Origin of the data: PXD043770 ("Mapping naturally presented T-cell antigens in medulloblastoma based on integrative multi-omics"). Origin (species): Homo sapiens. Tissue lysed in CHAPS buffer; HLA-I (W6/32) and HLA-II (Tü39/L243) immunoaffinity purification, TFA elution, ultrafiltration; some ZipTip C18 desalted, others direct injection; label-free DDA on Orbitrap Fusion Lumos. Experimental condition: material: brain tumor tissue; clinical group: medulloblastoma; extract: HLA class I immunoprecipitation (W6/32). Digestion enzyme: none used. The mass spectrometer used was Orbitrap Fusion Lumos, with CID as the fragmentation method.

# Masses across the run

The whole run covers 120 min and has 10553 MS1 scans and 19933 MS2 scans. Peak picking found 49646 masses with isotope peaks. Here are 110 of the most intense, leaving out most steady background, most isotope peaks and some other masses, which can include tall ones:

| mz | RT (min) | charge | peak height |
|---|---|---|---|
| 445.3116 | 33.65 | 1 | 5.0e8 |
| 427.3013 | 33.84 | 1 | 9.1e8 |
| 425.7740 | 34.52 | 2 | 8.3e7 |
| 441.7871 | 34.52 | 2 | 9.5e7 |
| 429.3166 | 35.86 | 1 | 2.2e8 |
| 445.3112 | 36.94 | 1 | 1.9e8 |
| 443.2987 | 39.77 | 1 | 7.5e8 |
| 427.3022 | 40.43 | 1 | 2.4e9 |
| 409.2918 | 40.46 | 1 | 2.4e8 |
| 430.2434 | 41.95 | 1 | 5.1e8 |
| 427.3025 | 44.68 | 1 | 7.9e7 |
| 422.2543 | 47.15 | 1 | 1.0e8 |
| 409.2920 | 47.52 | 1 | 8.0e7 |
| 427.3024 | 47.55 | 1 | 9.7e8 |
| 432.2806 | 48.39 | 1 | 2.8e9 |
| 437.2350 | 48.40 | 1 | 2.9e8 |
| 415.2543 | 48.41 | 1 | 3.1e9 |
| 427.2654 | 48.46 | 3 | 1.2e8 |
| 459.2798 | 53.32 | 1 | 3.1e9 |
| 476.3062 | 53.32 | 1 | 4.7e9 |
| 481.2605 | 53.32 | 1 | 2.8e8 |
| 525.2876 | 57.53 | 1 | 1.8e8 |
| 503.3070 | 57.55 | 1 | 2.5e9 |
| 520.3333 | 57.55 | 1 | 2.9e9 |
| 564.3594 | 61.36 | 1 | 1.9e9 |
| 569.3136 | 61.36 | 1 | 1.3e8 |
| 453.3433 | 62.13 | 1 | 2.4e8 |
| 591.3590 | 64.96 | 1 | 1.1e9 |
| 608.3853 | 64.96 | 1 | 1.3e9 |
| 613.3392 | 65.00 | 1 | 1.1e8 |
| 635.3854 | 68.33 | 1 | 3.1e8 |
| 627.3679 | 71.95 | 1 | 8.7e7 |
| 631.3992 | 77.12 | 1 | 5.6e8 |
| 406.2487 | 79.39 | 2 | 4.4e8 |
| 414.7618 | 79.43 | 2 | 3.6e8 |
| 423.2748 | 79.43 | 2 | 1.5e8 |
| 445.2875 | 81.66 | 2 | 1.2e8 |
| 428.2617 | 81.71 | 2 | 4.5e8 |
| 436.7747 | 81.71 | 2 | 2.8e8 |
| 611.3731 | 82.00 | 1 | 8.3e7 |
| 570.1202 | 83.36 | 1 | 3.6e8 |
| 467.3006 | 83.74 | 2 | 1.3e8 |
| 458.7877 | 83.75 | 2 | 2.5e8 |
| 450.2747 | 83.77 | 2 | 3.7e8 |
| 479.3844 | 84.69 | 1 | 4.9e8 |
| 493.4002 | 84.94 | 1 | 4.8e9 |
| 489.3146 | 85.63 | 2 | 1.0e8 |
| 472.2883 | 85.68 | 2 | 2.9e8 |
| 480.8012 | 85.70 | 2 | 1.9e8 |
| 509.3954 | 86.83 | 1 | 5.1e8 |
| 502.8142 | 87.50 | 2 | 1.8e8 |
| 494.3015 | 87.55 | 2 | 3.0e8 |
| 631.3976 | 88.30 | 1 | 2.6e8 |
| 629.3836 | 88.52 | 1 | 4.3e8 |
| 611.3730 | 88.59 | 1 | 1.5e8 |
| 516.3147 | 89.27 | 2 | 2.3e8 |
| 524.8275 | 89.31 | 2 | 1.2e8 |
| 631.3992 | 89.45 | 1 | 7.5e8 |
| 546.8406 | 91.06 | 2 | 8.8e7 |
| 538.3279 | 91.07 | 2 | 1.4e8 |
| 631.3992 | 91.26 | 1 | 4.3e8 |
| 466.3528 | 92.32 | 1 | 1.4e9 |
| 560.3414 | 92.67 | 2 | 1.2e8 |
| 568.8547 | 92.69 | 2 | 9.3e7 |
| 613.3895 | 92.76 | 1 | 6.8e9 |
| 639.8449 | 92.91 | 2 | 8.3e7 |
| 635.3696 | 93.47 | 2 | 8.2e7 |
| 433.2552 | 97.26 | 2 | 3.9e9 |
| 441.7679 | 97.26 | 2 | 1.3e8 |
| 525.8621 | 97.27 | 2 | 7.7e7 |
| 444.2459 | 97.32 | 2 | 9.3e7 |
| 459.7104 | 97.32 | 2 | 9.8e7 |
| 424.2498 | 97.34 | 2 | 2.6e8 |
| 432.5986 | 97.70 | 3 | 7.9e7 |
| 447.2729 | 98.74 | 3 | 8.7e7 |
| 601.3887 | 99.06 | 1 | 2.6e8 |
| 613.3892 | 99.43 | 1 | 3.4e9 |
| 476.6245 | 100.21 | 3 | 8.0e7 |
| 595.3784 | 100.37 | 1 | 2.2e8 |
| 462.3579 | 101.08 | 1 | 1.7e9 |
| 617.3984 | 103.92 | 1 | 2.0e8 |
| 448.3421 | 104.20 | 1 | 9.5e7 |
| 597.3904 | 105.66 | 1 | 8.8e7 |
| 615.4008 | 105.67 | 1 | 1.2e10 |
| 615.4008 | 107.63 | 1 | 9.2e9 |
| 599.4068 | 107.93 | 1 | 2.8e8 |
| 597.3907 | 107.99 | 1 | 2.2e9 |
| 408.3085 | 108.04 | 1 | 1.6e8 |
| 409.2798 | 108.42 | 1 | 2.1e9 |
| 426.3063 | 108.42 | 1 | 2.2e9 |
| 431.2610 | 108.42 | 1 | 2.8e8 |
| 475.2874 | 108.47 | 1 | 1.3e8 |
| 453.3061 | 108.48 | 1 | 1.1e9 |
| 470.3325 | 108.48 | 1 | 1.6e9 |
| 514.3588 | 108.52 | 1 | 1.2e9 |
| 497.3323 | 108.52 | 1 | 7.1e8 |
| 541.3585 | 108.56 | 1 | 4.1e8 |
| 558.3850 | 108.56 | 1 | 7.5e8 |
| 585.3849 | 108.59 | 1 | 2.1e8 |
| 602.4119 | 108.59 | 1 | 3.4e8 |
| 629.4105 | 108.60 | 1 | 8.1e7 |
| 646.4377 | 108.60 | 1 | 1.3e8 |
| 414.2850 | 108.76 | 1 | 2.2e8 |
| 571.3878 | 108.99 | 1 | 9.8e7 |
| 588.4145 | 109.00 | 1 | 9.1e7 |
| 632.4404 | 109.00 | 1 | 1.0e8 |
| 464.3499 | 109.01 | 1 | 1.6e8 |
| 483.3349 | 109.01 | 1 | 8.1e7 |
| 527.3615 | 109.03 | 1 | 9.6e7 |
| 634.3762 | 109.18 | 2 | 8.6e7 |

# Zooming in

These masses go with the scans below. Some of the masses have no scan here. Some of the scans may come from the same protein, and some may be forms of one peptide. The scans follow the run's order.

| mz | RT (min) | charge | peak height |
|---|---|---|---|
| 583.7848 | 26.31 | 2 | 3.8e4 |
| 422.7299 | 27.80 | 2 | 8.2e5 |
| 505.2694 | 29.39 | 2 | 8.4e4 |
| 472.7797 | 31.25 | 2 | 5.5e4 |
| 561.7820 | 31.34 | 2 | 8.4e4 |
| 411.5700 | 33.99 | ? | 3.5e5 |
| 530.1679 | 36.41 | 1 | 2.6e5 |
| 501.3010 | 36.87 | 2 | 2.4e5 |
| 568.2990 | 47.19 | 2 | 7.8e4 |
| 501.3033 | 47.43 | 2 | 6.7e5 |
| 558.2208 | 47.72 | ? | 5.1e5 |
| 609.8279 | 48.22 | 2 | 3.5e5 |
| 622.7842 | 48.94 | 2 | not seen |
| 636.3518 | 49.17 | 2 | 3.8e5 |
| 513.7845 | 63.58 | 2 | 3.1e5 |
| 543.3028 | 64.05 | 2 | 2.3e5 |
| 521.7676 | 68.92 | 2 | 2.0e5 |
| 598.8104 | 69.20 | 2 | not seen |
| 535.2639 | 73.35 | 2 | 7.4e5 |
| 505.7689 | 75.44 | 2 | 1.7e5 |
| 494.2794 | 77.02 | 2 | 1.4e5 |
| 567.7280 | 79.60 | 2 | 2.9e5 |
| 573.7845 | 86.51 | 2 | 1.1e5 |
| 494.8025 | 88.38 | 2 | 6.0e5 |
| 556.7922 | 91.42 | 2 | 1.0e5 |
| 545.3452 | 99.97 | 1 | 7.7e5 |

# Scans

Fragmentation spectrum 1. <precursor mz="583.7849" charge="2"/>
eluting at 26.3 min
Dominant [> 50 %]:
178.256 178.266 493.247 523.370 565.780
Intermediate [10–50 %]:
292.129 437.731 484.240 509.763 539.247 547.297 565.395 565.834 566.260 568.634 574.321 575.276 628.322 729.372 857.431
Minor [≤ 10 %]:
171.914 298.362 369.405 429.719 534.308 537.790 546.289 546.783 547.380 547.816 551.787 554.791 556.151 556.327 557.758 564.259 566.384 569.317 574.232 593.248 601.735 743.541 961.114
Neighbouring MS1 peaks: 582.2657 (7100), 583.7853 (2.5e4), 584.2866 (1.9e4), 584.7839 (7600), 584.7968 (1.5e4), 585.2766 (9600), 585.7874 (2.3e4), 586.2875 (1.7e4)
Possible sequences:
#1 M(ox)PRVQTQQY - 99%
Assignments: y2-H2O 292.129, b8-H2O++ 484.240, b8++ 493.247, y4 539.247, prec-CH4SO++ 551.787, prec-NH3++ 575.276, b5 628.322, b6 729.372, b7 857.431

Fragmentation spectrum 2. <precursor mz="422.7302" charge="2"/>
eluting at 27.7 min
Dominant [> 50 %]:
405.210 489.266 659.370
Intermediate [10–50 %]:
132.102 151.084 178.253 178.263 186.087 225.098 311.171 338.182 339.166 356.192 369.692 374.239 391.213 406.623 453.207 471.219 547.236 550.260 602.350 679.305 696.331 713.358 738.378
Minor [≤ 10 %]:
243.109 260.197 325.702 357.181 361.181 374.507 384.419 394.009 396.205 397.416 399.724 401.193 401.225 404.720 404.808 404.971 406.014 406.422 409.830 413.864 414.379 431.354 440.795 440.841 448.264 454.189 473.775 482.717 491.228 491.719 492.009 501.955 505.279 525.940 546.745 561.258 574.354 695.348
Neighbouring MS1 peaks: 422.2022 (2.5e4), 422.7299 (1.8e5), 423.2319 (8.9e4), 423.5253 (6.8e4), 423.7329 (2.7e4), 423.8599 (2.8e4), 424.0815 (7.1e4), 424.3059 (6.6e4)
Possible sequences:
#1 ANGLDNKL - 99%
Assignments: y1 132.102, b2 186.087, b3-H2O 225.098, b3 243.109, y2 260.197, b4-H2O 338.182, b4-NH3 339.166, b4 356.192, b7++ 357.181, y3 374.239, b5-H2O 453.207, b5-NH3 454.189, b5 471.219, y4 489.266, y5 602.350, y6 659.370, b7-H2O 695.348, b7-NH3 696.331, b7 713.358

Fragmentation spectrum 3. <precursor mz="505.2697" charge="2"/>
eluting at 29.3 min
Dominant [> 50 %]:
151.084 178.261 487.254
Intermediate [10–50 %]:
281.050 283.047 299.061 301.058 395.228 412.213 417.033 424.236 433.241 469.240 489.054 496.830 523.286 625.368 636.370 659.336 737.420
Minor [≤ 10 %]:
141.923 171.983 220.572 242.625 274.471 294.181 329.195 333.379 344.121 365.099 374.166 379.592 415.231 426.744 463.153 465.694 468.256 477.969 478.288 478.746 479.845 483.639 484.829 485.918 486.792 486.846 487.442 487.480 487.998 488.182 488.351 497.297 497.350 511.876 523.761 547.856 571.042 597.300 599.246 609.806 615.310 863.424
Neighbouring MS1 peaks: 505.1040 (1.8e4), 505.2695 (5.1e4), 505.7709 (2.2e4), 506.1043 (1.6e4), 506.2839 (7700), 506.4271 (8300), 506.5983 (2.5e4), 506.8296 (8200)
Possible sequences:
#1 GSQTLQTFK - 99%
Assignments: y2 294.181, b4 374.166, y3 395.228, y7-H2O++ 424.236, y7++ 433.241, b5-H2O 469.240, b5 487.254, y4 523.286, b6-H2O 597.300, b6 615.310, y5 636.370, y6 737.420, b8 863.424

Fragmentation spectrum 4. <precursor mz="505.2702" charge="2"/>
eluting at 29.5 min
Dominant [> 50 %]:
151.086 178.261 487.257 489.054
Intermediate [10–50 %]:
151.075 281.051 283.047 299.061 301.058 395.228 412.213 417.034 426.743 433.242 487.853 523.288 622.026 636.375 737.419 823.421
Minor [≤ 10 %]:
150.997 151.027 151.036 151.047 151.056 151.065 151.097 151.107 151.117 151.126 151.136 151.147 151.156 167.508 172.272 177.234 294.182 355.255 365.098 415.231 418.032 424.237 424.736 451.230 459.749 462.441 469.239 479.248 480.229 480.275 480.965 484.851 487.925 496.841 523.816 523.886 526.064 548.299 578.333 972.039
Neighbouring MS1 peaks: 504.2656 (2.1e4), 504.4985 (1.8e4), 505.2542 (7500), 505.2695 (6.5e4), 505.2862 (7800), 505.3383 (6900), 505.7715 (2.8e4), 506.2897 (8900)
Same precursor as scan 3 and at about the same time. Recurring here: that scan's b5, y2, y3, y4, y5, y6 and y7++.
Possible sequences:
#1 GSQTLQTFK - 99%
Assignments: y2 294.182, y3 395.228, y7-H2O++ 424.237, y7-H2O++ 13C 424.736, y7++ 433.242, b5-H2O 469.239, b5 487.257, y4 523.288, y5 636.375, y6 737.419

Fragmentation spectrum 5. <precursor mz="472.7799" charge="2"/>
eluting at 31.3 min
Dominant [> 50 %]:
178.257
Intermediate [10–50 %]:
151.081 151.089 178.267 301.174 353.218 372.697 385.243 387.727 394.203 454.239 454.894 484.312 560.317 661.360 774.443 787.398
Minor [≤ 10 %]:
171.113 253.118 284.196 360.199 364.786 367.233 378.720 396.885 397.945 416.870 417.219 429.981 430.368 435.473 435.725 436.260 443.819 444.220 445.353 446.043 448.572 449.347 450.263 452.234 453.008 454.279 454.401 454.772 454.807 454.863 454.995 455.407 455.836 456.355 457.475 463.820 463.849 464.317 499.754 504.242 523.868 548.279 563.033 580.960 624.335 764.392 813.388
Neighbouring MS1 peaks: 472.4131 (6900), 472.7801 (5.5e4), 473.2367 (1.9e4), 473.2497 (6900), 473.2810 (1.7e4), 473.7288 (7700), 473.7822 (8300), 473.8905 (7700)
Possible sequences:
#1 AVITVTANR - 70%
#2 GLITLSRNA - 25%
Assignments (top candidate): b2 171.113, b3 284.196, y3 360.199, b4-H2O 367.233, y7-H2O++ 378.720, b4 385.243, y7++ 387.727, y4-NH3 444.220, b5 484.312, y5 560.317, y6 661.360, y7 774.443

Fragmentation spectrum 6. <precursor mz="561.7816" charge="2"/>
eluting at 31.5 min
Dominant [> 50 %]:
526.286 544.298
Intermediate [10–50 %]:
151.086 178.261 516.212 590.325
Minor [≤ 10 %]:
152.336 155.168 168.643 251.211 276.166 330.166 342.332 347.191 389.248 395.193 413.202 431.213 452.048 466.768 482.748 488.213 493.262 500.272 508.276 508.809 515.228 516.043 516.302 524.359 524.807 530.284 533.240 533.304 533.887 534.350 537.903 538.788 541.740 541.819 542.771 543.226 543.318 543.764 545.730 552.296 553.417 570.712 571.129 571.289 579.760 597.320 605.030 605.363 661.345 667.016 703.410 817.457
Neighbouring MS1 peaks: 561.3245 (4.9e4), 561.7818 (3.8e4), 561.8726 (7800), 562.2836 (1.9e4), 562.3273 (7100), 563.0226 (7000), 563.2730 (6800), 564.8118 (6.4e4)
Possible sequences:
#1 GTM(ox)NLGGSLTR - 99%
Assignments: y2 276.166, y3 389.248, y9++ 482.748, b5-H2O 515.228, b5-NH3 516.212, b5 533.240, y5 533.304, y6 590.325, y7 703.410, y8 817.457

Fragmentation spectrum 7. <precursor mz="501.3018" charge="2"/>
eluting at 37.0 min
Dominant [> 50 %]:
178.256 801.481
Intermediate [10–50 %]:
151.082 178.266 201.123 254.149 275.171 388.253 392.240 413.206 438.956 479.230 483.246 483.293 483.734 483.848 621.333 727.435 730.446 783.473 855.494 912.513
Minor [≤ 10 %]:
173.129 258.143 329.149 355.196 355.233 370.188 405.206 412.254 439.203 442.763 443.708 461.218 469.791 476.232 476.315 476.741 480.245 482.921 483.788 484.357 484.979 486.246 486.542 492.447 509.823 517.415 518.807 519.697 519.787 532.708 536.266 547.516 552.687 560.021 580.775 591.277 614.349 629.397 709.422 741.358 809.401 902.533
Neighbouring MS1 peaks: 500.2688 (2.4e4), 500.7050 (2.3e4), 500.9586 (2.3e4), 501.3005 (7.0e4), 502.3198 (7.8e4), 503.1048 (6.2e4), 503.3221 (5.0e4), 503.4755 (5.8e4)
Possible sequences:
#1 VTATQLIQK - 99%
Assignments: a2 173.129, b2 201.123, b3-H2O 254.149, y2-NH3 258.143, y2 275.171, b4-H2O 355.196, internal QLI 355.233, y3 388.253, y7-H2O++ 392.240, y8-H2O++ 442.763, internal QLIQ 483.293, b6 614.349, y5 629.397, b7-H2O 709.422, b7 727.435, y6 730.446, y7-H2O 783.473, y7 801.481, b8 855.494, y8 902.533

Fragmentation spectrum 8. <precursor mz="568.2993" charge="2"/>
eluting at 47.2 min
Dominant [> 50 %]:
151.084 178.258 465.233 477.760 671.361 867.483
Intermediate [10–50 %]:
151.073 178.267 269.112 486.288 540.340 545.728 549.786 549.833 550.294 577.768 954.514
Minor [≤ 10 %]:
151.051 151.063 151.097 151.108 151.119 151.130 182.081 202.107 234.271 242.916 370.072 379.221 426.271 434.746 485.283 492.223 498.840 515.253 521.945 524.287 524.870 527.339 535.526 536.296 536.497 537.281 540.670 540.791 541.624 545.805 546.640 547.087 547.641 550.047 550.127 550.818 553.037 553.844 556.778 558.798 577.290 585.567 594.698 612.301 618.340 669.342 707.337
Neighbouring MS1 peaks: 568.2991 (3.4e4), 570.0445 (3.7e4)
Possible sequences:
#1 RPAQAFPVSY - 90%
Assignments: y1 182.081, y2 269.112, y4 465.233, b9++ 477.760, b5 524.287, y5 612.301, b6 671.361, b8 867.483, b9 954.514

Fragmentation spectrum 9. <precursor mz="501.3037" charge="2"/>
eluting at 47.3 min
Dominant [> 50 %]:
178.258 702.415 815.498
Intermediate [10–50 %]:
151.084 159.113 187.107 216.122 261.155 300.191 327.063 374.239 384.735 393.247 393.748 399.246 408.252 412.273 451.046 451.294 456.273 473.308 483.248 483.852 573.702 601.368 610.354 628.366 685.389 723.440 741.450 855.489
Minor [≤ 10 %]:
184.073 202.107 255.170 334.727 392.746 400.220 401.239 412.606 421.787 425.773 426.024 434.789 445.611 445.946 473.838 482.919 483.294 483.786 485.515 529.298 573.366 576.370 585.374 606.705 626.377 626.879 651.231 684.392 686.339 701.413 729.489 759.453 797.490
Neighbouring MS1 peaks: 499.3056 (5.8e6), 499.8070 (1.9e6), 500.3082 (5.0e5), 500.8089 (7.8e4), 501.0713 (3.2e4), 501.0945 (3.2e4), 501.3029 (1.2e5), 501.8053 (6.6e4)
Possible sequences:
#1 SVITQVLNK - 99%
Assignments: a2 159.113, b2 187.107, y2 261.155, b3 300.191, y3 374.239, y7-H2O++ 399.246, b4 401.239, y7++ 408.252, y4 473.308, b5 529.298, y5 601.368, b6-H2O 610.354, b6 628.366, y6-NH3 685.389, y6 702.415, b7-H2O 723.440, b7 741.450, y7-H2O 797.490, y7 815.498, b8 855.489

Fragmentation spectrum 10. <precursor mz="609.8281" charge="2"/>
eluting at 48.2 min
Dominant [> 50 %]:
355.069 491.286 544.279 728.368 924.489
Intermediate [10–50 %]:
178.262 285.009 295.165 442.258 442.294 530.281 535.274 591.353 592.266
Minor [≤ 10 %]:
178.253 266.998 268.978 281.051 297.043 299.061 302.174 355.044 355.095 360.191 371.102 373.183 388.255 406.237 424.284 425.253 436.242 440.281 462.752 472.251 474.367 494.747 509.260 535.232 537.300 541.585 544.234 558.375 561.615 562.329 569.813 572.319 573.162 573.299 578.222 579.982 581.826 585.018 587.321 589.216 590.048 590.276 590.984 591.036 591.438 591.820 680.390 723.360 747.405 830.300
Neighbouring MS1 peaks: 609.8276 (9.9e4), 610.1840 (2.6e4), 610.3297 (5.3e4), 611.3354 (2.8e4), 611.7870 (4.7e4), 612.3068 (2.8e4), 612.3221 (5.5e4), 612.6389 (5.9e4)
Possible sequences:
#1 SERVGAGAPVYL - 99%
Assignments: y2 295.165, internal PVY 360.191, b3 373.183, b10++ 462.752, b4 472.251, y4 491.286, b11-H2O++ 535.274, b11++ 544.279, y5 562.329, b8 728.368, y8 747.405, b10 924.489

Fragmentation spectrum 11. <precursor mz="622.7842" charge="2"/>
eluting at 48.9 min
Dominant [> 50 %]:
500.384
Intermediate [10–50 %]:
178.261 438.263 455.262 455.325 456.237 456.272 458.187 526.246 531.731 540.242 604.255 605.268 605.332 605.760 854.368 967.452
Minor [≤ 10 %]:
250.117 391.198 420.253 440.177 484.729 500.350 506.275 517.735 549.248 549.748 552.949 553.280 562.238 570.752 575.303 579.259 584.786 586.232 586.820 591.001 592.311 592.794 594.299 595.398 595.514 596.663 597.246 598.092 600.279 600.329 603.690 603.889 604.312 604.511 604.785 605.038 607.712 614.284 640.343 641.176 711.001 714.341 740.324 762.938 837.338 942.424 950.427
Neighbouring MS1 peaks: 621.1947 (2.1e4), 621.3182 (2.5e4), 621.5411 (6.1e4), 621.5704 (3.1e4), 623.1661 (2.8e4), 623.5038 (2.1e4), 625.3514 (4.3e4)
Possible sequences:
#1 NYLNHWNHF - 99%
Assignments: a2 250.117, b3 391.198, b8-NH3++ 531.731, b8++ 540.242, y5 740.324, y6-NH3 837.338, y6 854.368, b7 942.424, y7-NH3 950.427, y7 967.452

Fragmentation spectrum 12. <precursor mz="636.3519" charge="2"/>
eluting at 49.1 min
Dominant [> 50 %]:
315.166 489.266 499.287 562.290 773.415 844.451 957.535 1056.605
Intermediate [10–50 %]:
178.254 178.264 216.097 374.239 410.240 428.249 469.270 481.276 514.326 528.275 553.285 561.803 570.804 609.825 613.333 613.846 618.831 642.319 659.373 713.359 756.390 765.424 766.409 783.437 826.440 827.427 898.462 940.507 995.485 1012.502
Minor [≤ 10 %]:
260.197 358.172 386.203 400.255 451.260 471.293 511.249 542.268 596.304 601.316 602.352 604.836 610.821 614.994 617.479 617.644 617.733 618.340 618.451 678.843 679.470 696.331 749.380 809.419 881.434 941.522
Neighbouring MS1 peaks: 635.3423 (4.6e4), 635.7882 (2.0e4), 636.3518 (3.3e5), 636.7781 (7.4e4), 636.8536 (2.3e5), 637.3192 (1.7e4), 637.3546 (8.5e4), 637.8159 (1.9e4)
Relative to scan 2, this peptide measures about 427.24 Da heavier. The peaks in common include that scan's y2, y3, y4, y5 and y6. Moved by the same mass, divided by the ion's charge: that scan's b2 to 613.333 (b6 here), b4 to 783.437 (b8 here), b5 to 898.462 (b9 here), b7++ to 570.804 (b11++ here).
Possible sequences:
#1 SQVLANGLDNKL - 99%
Assignments: b2 216.097, y2 260.197, b3 315.166, internal DNK 358.172, y3 374.239, a4 400.255, b4-H2O 410.240, b4 428.249, a5 471.293, b5-H2O 481.276, y4 489.266, b5 499.287, b11-H2O++ 561.803, b11-NH3++ 562.290, b11++ 570.804, b6-NH3 596.304, y5 602.352, b6 613.333, y6 659.373, y7-NH3 756.390, b8-H2O 765.424, b8-NH3 766.409, y7 773.415, b8 783.437, y8-H2O 826.440, y8-NH3 827.427, y8 844.451, b9-NH3 881.434, b9 898.462, y9-NH3 940.507, y9 957.535, b10-NH3 995.485, b10 1012.502, y10 1056.605

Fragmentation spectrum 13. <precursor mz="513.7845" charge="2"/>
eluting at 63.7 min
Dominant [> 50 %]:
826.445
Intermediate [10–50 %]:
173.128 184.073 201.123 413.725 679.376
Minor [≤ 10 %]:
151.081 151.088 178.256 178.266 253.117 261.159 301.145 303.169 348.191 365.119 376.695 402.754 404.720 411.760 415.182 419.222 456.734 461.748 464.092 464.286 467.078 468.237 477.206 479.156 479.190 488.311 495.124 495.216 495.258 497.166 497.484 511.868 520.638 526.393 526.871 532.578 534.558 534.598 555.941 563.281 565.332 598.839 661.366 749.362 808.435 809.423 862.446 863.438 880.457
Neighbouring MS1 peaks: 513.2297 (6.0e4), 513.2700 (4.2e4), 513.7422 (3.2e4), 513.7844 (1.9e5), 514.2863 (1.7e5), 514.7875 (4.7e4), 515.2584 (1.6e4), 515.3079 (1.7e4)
Possible sequences:
#1 SLFNTGFLK - 99%
Assignments: a2 173.128, b2 201.123, internal LF 261.159, b3 348.191, y7-H2O++ 404.720, y7++ 413.725, y4 464.286, b5 563.281, y5 565.332, y6-H2O 661.366, y6 679.376, b7-H2O 749.362, y7-H2O 808.435, y7-NH3 809.423, y7 826.445, b8-H2O 862.446, b8 880.457

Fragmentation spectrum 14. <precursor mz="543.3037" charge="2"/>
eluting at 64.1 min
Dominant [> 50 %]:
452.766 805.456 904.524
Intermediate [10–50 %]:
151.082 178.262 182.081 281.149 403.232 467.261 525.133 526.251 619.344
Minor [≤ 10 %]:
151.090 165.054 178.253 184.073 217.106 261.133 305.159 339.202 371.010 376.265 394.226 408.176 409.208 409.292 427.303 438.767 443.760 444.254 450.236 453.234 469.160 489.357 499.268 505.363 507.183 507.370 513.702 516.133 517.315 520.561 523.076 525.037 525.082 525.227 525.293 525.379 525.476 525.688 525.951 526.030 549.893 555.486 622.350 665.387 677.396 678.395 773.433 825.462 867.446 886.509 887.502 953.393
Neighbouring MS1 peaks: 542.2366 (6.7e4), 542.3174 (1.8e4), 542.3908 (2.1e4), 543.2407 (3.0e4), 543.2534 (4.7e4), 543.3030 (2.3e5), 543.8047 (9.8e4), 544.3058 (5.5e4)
Possible sequences:
#1 QPLQPLQVY - 99%
Assignments: y1 182.081, y2 281.149, b3 339.202, y3 409.208, b4-NH3 450.236, b4 467.261, y5 619.344, b6 677.396, b7 805.456, b8-H2O 886.509, b8-NH3 887.502, b8 904.524

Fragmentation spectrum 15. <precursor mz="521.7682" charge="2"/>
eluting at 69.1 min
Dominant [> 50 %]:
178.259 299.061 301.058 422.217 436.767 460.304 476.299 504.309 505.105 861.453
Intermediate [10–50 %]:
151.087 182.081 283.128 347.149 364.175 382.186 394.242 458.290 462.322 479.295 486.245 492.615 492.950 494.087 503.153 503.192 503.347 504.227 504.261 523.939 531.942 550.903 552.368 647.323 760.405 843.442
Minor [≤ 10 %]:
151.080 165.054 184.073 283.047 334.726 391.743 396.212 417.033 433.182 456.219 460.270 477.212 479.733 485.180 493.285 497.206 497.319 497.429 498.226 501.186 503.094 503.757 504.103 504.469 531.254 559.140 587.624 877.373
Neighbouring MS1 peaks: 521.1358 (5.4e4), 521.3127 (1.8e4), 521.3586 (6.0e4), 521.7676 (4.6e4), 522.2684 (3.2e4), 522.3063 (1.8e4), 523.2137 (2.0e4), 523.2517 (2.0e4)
Possible sequences:
#1 IPAM(ox)AFITY - 75%
#2 TMGFPLLTY - 10%
Assignments (top candidate): y1 182.081, y2 283.128, y3 396.212, b6 647.323, b7 760.405, b8-H2O 843.442, b8 861.453

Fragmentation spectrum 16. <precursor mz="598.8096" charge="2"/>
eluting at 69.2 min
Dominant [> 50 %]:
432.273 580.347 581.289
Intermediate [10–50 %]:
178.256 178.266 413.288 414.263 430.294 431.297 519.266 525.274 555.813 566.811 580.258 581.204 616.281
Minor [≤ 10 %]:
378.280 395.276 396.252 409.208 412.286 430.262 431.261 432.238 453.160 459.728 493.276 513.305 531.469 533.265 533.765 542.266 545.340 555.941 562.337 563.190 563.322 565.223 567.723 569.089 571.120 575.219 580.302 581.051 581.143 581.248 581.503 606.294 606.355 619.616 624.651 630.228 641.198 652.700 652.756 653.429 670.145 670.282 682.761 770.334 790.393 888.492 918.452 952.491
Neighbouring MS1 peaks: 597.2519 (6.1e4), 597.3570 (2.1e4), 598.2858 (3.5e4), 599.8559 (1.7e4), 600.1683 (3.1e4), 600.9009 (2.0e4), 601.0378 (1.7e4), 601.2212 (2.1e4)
Possible sequences:
#1 FPM(ox)ELRQFL - 90%
Assignments: b7++ 459.728, y8-CH4SO++ 493.276, y8++ 525.274, b8++ 533.265, b8++ 13C 533.765, y4 563.322, prec-CH4SO++ 566.811, b5-H2O 616.281, b6 790.393, y7-CH4SO 888.492, b7 918.452, y7 952.491

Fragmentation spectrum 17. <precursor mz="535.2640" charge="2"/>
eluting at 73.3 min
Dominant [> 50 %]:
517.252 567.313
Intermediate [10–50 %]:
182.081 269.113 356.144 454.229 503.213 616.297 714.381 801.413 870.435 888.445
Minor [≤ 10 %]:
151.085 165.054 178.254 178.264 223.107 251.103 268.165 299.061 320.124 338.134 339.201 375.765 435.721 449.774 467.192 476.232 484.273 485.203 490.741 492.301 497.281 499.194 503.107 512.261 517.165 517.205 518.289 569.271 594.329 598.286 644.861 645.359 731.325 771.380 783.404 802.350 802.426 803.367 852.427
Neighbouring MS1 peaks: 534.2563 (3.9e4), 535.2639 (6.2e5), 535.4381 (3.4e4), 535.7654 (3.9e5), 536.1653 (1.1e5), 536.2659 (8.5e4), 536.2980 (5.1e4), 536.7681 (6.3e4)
Possible sequences:
#1 APVADIFSSY - 99%
Assignments: b2-H2O 151.085, y1 182.081, y2-H2O 251.103, b3 268.165, y2 269.113, y3-H2O 338.134, b4 339.201, y3 356.144, b5 454.229, y4-H2O 485.203, y4 503.213, b6 567.313, y5-H2O 598.286, y5 616.297, b7 714.381, y6 731.325, b8-H2O 783.404, b8 801.413, b9-H2O 870.435, b9 888.445

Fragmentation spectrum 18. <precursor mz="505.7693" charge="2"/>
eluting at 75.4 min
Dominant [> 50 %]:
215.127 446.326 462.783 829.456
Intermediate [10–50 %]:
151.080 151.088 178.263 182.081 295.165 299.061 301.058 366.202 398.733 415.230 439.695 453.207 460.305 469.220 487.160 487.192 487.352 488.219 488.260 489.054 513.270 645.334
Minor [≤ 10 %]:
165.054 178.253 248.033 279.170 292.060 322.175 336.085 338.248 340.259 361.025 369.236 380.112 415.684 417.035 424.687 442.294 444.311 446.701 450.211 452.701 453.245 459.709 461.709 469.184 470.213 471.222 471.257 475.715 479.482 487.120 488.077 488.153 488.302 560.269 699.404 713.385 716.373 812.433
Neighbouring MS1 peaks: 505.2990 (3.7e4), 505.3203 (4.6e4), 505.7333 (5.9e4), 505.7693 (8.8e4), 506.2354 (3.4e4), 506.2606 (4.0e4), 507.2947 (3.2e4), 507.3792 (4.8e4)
Possible sequences:
#1 NAAQIFAIY - 99%
Assignments: y1 182.081, y2 295.165, y3 366.202, y4 513.270, b6 645.334, b7 716.373, b8-NH3 812.433, b8 829.456

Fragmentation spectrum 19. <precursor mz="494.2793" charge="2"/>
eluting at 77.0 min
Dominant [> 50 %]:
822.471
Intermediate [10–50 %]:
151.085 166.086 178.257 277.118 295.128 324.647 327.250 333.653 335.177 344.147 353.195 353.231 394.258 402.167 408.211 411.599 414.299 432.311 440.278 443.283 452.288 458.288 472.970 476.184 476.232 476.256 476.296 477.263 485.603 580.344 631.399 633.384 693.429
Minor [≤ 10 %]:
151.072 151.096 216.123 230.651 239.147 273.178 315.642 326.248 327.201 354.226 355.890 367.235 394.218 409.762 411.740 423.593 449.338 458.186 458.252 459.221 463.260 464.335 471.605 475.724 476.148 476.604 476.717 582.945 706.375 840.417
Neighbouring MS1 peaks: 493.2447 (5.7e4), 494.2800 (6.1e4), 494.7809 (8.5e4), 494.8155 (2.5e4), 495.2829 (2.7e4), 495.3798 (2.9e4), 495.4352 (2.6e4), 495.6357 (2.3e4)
Possible sequences:
#1 LPAQGLIEF - 99%
Assignments: y1 166.086, y2-H2O 277.118, y2 295.128, y3 408.211, b6 580.344, b7 693.429, y6 706.375, b8 822.471

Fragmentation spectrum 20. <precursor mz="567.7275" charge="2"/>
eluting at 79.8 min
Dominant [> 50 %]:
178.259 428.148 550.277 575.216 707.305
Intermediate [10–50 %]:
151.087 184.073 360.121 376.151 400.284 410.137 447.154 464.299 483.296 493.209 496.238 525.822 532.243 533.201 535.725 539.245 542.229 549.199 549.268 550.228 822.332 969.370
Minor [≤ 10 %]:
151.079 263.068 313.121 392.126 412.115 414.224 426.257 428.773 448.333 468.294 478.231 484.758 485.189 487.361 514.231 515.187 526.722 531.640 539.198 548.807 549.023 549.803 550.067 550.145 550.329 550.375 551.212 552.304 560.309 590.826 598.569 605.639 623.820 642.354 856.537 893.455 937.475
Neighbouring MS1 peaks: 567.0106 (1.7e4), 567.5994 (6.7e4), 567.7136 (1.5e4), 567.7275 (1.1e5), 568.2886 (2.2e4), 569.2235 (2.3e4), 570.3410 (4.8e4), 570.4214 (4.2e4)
Possible sequences:
#1 (ac)-M(ox)SYGPLDMY - 60%
Assignments: y2 313.121, b3-CH4SO 376.151, y3-H2O 410.137, y3 428.148, prec-CH4SO++ 535.725, b6 707.305, b7 822.332

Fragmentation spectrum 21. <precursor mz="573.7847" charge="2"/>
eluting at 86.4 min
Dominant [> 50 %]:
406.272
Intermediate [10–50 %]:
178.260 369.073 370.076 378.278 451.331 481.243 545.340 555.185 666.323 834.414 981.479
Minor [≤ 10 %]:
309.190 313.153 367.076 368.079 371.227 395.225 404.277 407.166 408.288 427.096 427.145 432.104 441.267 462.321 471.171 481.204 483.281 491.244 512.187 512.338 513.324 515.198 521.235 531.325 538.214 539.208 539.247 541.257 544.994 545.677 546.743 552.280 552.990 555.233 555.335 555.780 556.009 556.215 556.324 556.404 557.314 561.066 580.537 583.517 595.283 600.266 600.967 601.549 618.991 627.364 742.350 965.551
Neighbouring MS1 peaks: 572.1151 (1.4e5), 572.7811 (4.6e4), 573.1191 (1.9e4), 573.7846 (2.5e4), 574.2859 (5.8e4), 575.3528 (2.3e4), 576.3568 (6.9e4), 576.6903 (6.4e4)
Possible sequences:
#1 LYQFNPAFF - 99%
Assignments: y2 313.153, y4 481.243, b4 552.280, y5 595.283, b5 666.323, y6 742.350, b7 834.414, b8 981.479

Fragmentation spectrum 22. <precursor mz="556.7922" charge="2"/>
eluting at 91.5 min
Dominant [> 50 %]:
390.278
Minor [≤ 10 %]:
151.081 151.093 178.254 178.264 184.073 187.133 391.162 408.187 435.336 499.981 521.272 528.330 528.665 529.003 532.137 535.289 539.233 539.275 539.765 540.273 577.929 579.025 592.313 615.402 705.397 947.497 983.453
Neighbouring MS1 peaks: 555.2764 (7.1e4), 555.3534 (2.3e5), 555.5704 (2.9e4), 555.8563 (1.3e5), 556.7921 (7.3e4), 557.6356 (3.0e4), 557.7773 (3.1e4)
Possible sequences:
#1 FPSLFINQF - 90%
Assignments: y3-NH3 391.162, y3 408.187, y4 521.272, b5 592.313, b6 705.397, b8 947.497

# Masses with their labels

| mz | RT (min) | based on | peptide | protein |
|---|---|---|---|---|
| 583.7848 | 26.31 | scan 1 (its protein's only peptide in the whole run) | M(ox)PRVQTQQY | SEC31A (rests on one peptide) |
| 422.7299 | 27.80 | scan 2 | ANGLDNKL | RPS18 |
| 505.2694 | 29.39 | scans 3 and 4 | GSQTLQTFK | ITGA2B |
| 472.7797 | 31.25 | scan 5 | AVITVTANR (uncertain) | LRBA, if the peptide is right |
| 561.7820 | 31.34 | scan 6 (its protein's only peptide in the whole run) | GTM(ox)NLGGSLTR | CAPZB (rests on one peptide) |
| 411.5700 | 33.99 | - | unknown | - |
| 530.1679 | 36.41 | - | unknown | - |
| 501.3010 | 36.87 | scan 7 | VTATQLIQK | LRBA |
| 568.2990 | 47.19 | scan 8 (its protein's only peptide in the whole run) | RPAQAFPVSY | RET (rests on one peptide) |
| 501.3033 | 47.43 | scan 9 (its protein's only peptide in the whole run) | SVITQVLNK | PSIP1 (rests on one peptide) |
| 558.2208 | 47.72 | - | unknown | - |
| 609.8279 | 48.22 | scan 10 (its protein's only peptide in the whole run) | SERVGAGAPVYL | H2AC4 (or a close relative) (rests on one peptide) |
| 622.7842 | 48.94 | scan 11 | NYLNHWNHF | FN3K |
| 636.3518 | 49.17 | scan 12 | SQVLANGLDNKL | RPS18 |
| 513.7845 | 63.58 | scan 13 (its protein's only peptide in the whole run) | SLFNTGFLK | TRMT1L (rests on one peptide) |
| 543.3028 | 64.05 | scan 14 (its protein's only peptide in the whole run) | QPLQPLQVY | HDAC5 (rests on one peptide) |
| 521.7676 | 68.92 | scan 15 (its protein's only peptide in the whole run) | IPAM(ox)AFITY (uncertain) | YIF1B, if the peptide is right (rests on one peptide) |
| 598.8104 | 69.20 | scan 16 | FPM(ox)ELRQFL | STAT3 |
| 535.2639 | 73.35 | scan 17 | APVADIFSSY | ITGA2B |
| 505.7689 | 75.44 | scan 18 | NAAQIFAIY | LRBA |
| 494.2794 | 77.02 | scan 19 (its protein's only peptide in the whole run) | LPAQGLIEF | PURB (or a close relative) (rests on one peptide) |
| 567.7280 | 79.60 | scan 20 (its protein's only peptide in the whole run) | (ac)-M(ox)SYGPLDMY (uncertain) | STX12, if the peptide is right (rests on one peptide) |
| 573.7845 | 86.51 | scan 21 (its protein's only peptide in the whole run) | LYQFNPAFF | EIF3K (rests on one peptide) |
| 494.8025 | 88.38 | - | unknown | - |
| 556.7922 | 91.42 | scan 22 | FPSLFINQF | CDKAL1 |
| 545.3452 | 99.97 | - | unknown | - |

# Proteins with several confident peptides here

- Scans 2 and 12: 2 peptides of Small ribosomal subunit protein uS13 (RPS18, P62269). These scans cover residues 96-107 of its 152 residues.
- Scans 3, 4 and 17: 2 peptides of Integrin alpha-IIb (ITGA2B, P08514). These scans cover residues 111-119 and 229-238 of its 1039 residues.
- Scans 7 and 18: 2 peptides of Lipopolysaccharide-responsive and beige-like anchor protein (LRBA, P50851). These scans cover residues 372-380 and 1948-1956 of its 2863 residues. Scan 5 may belong here too.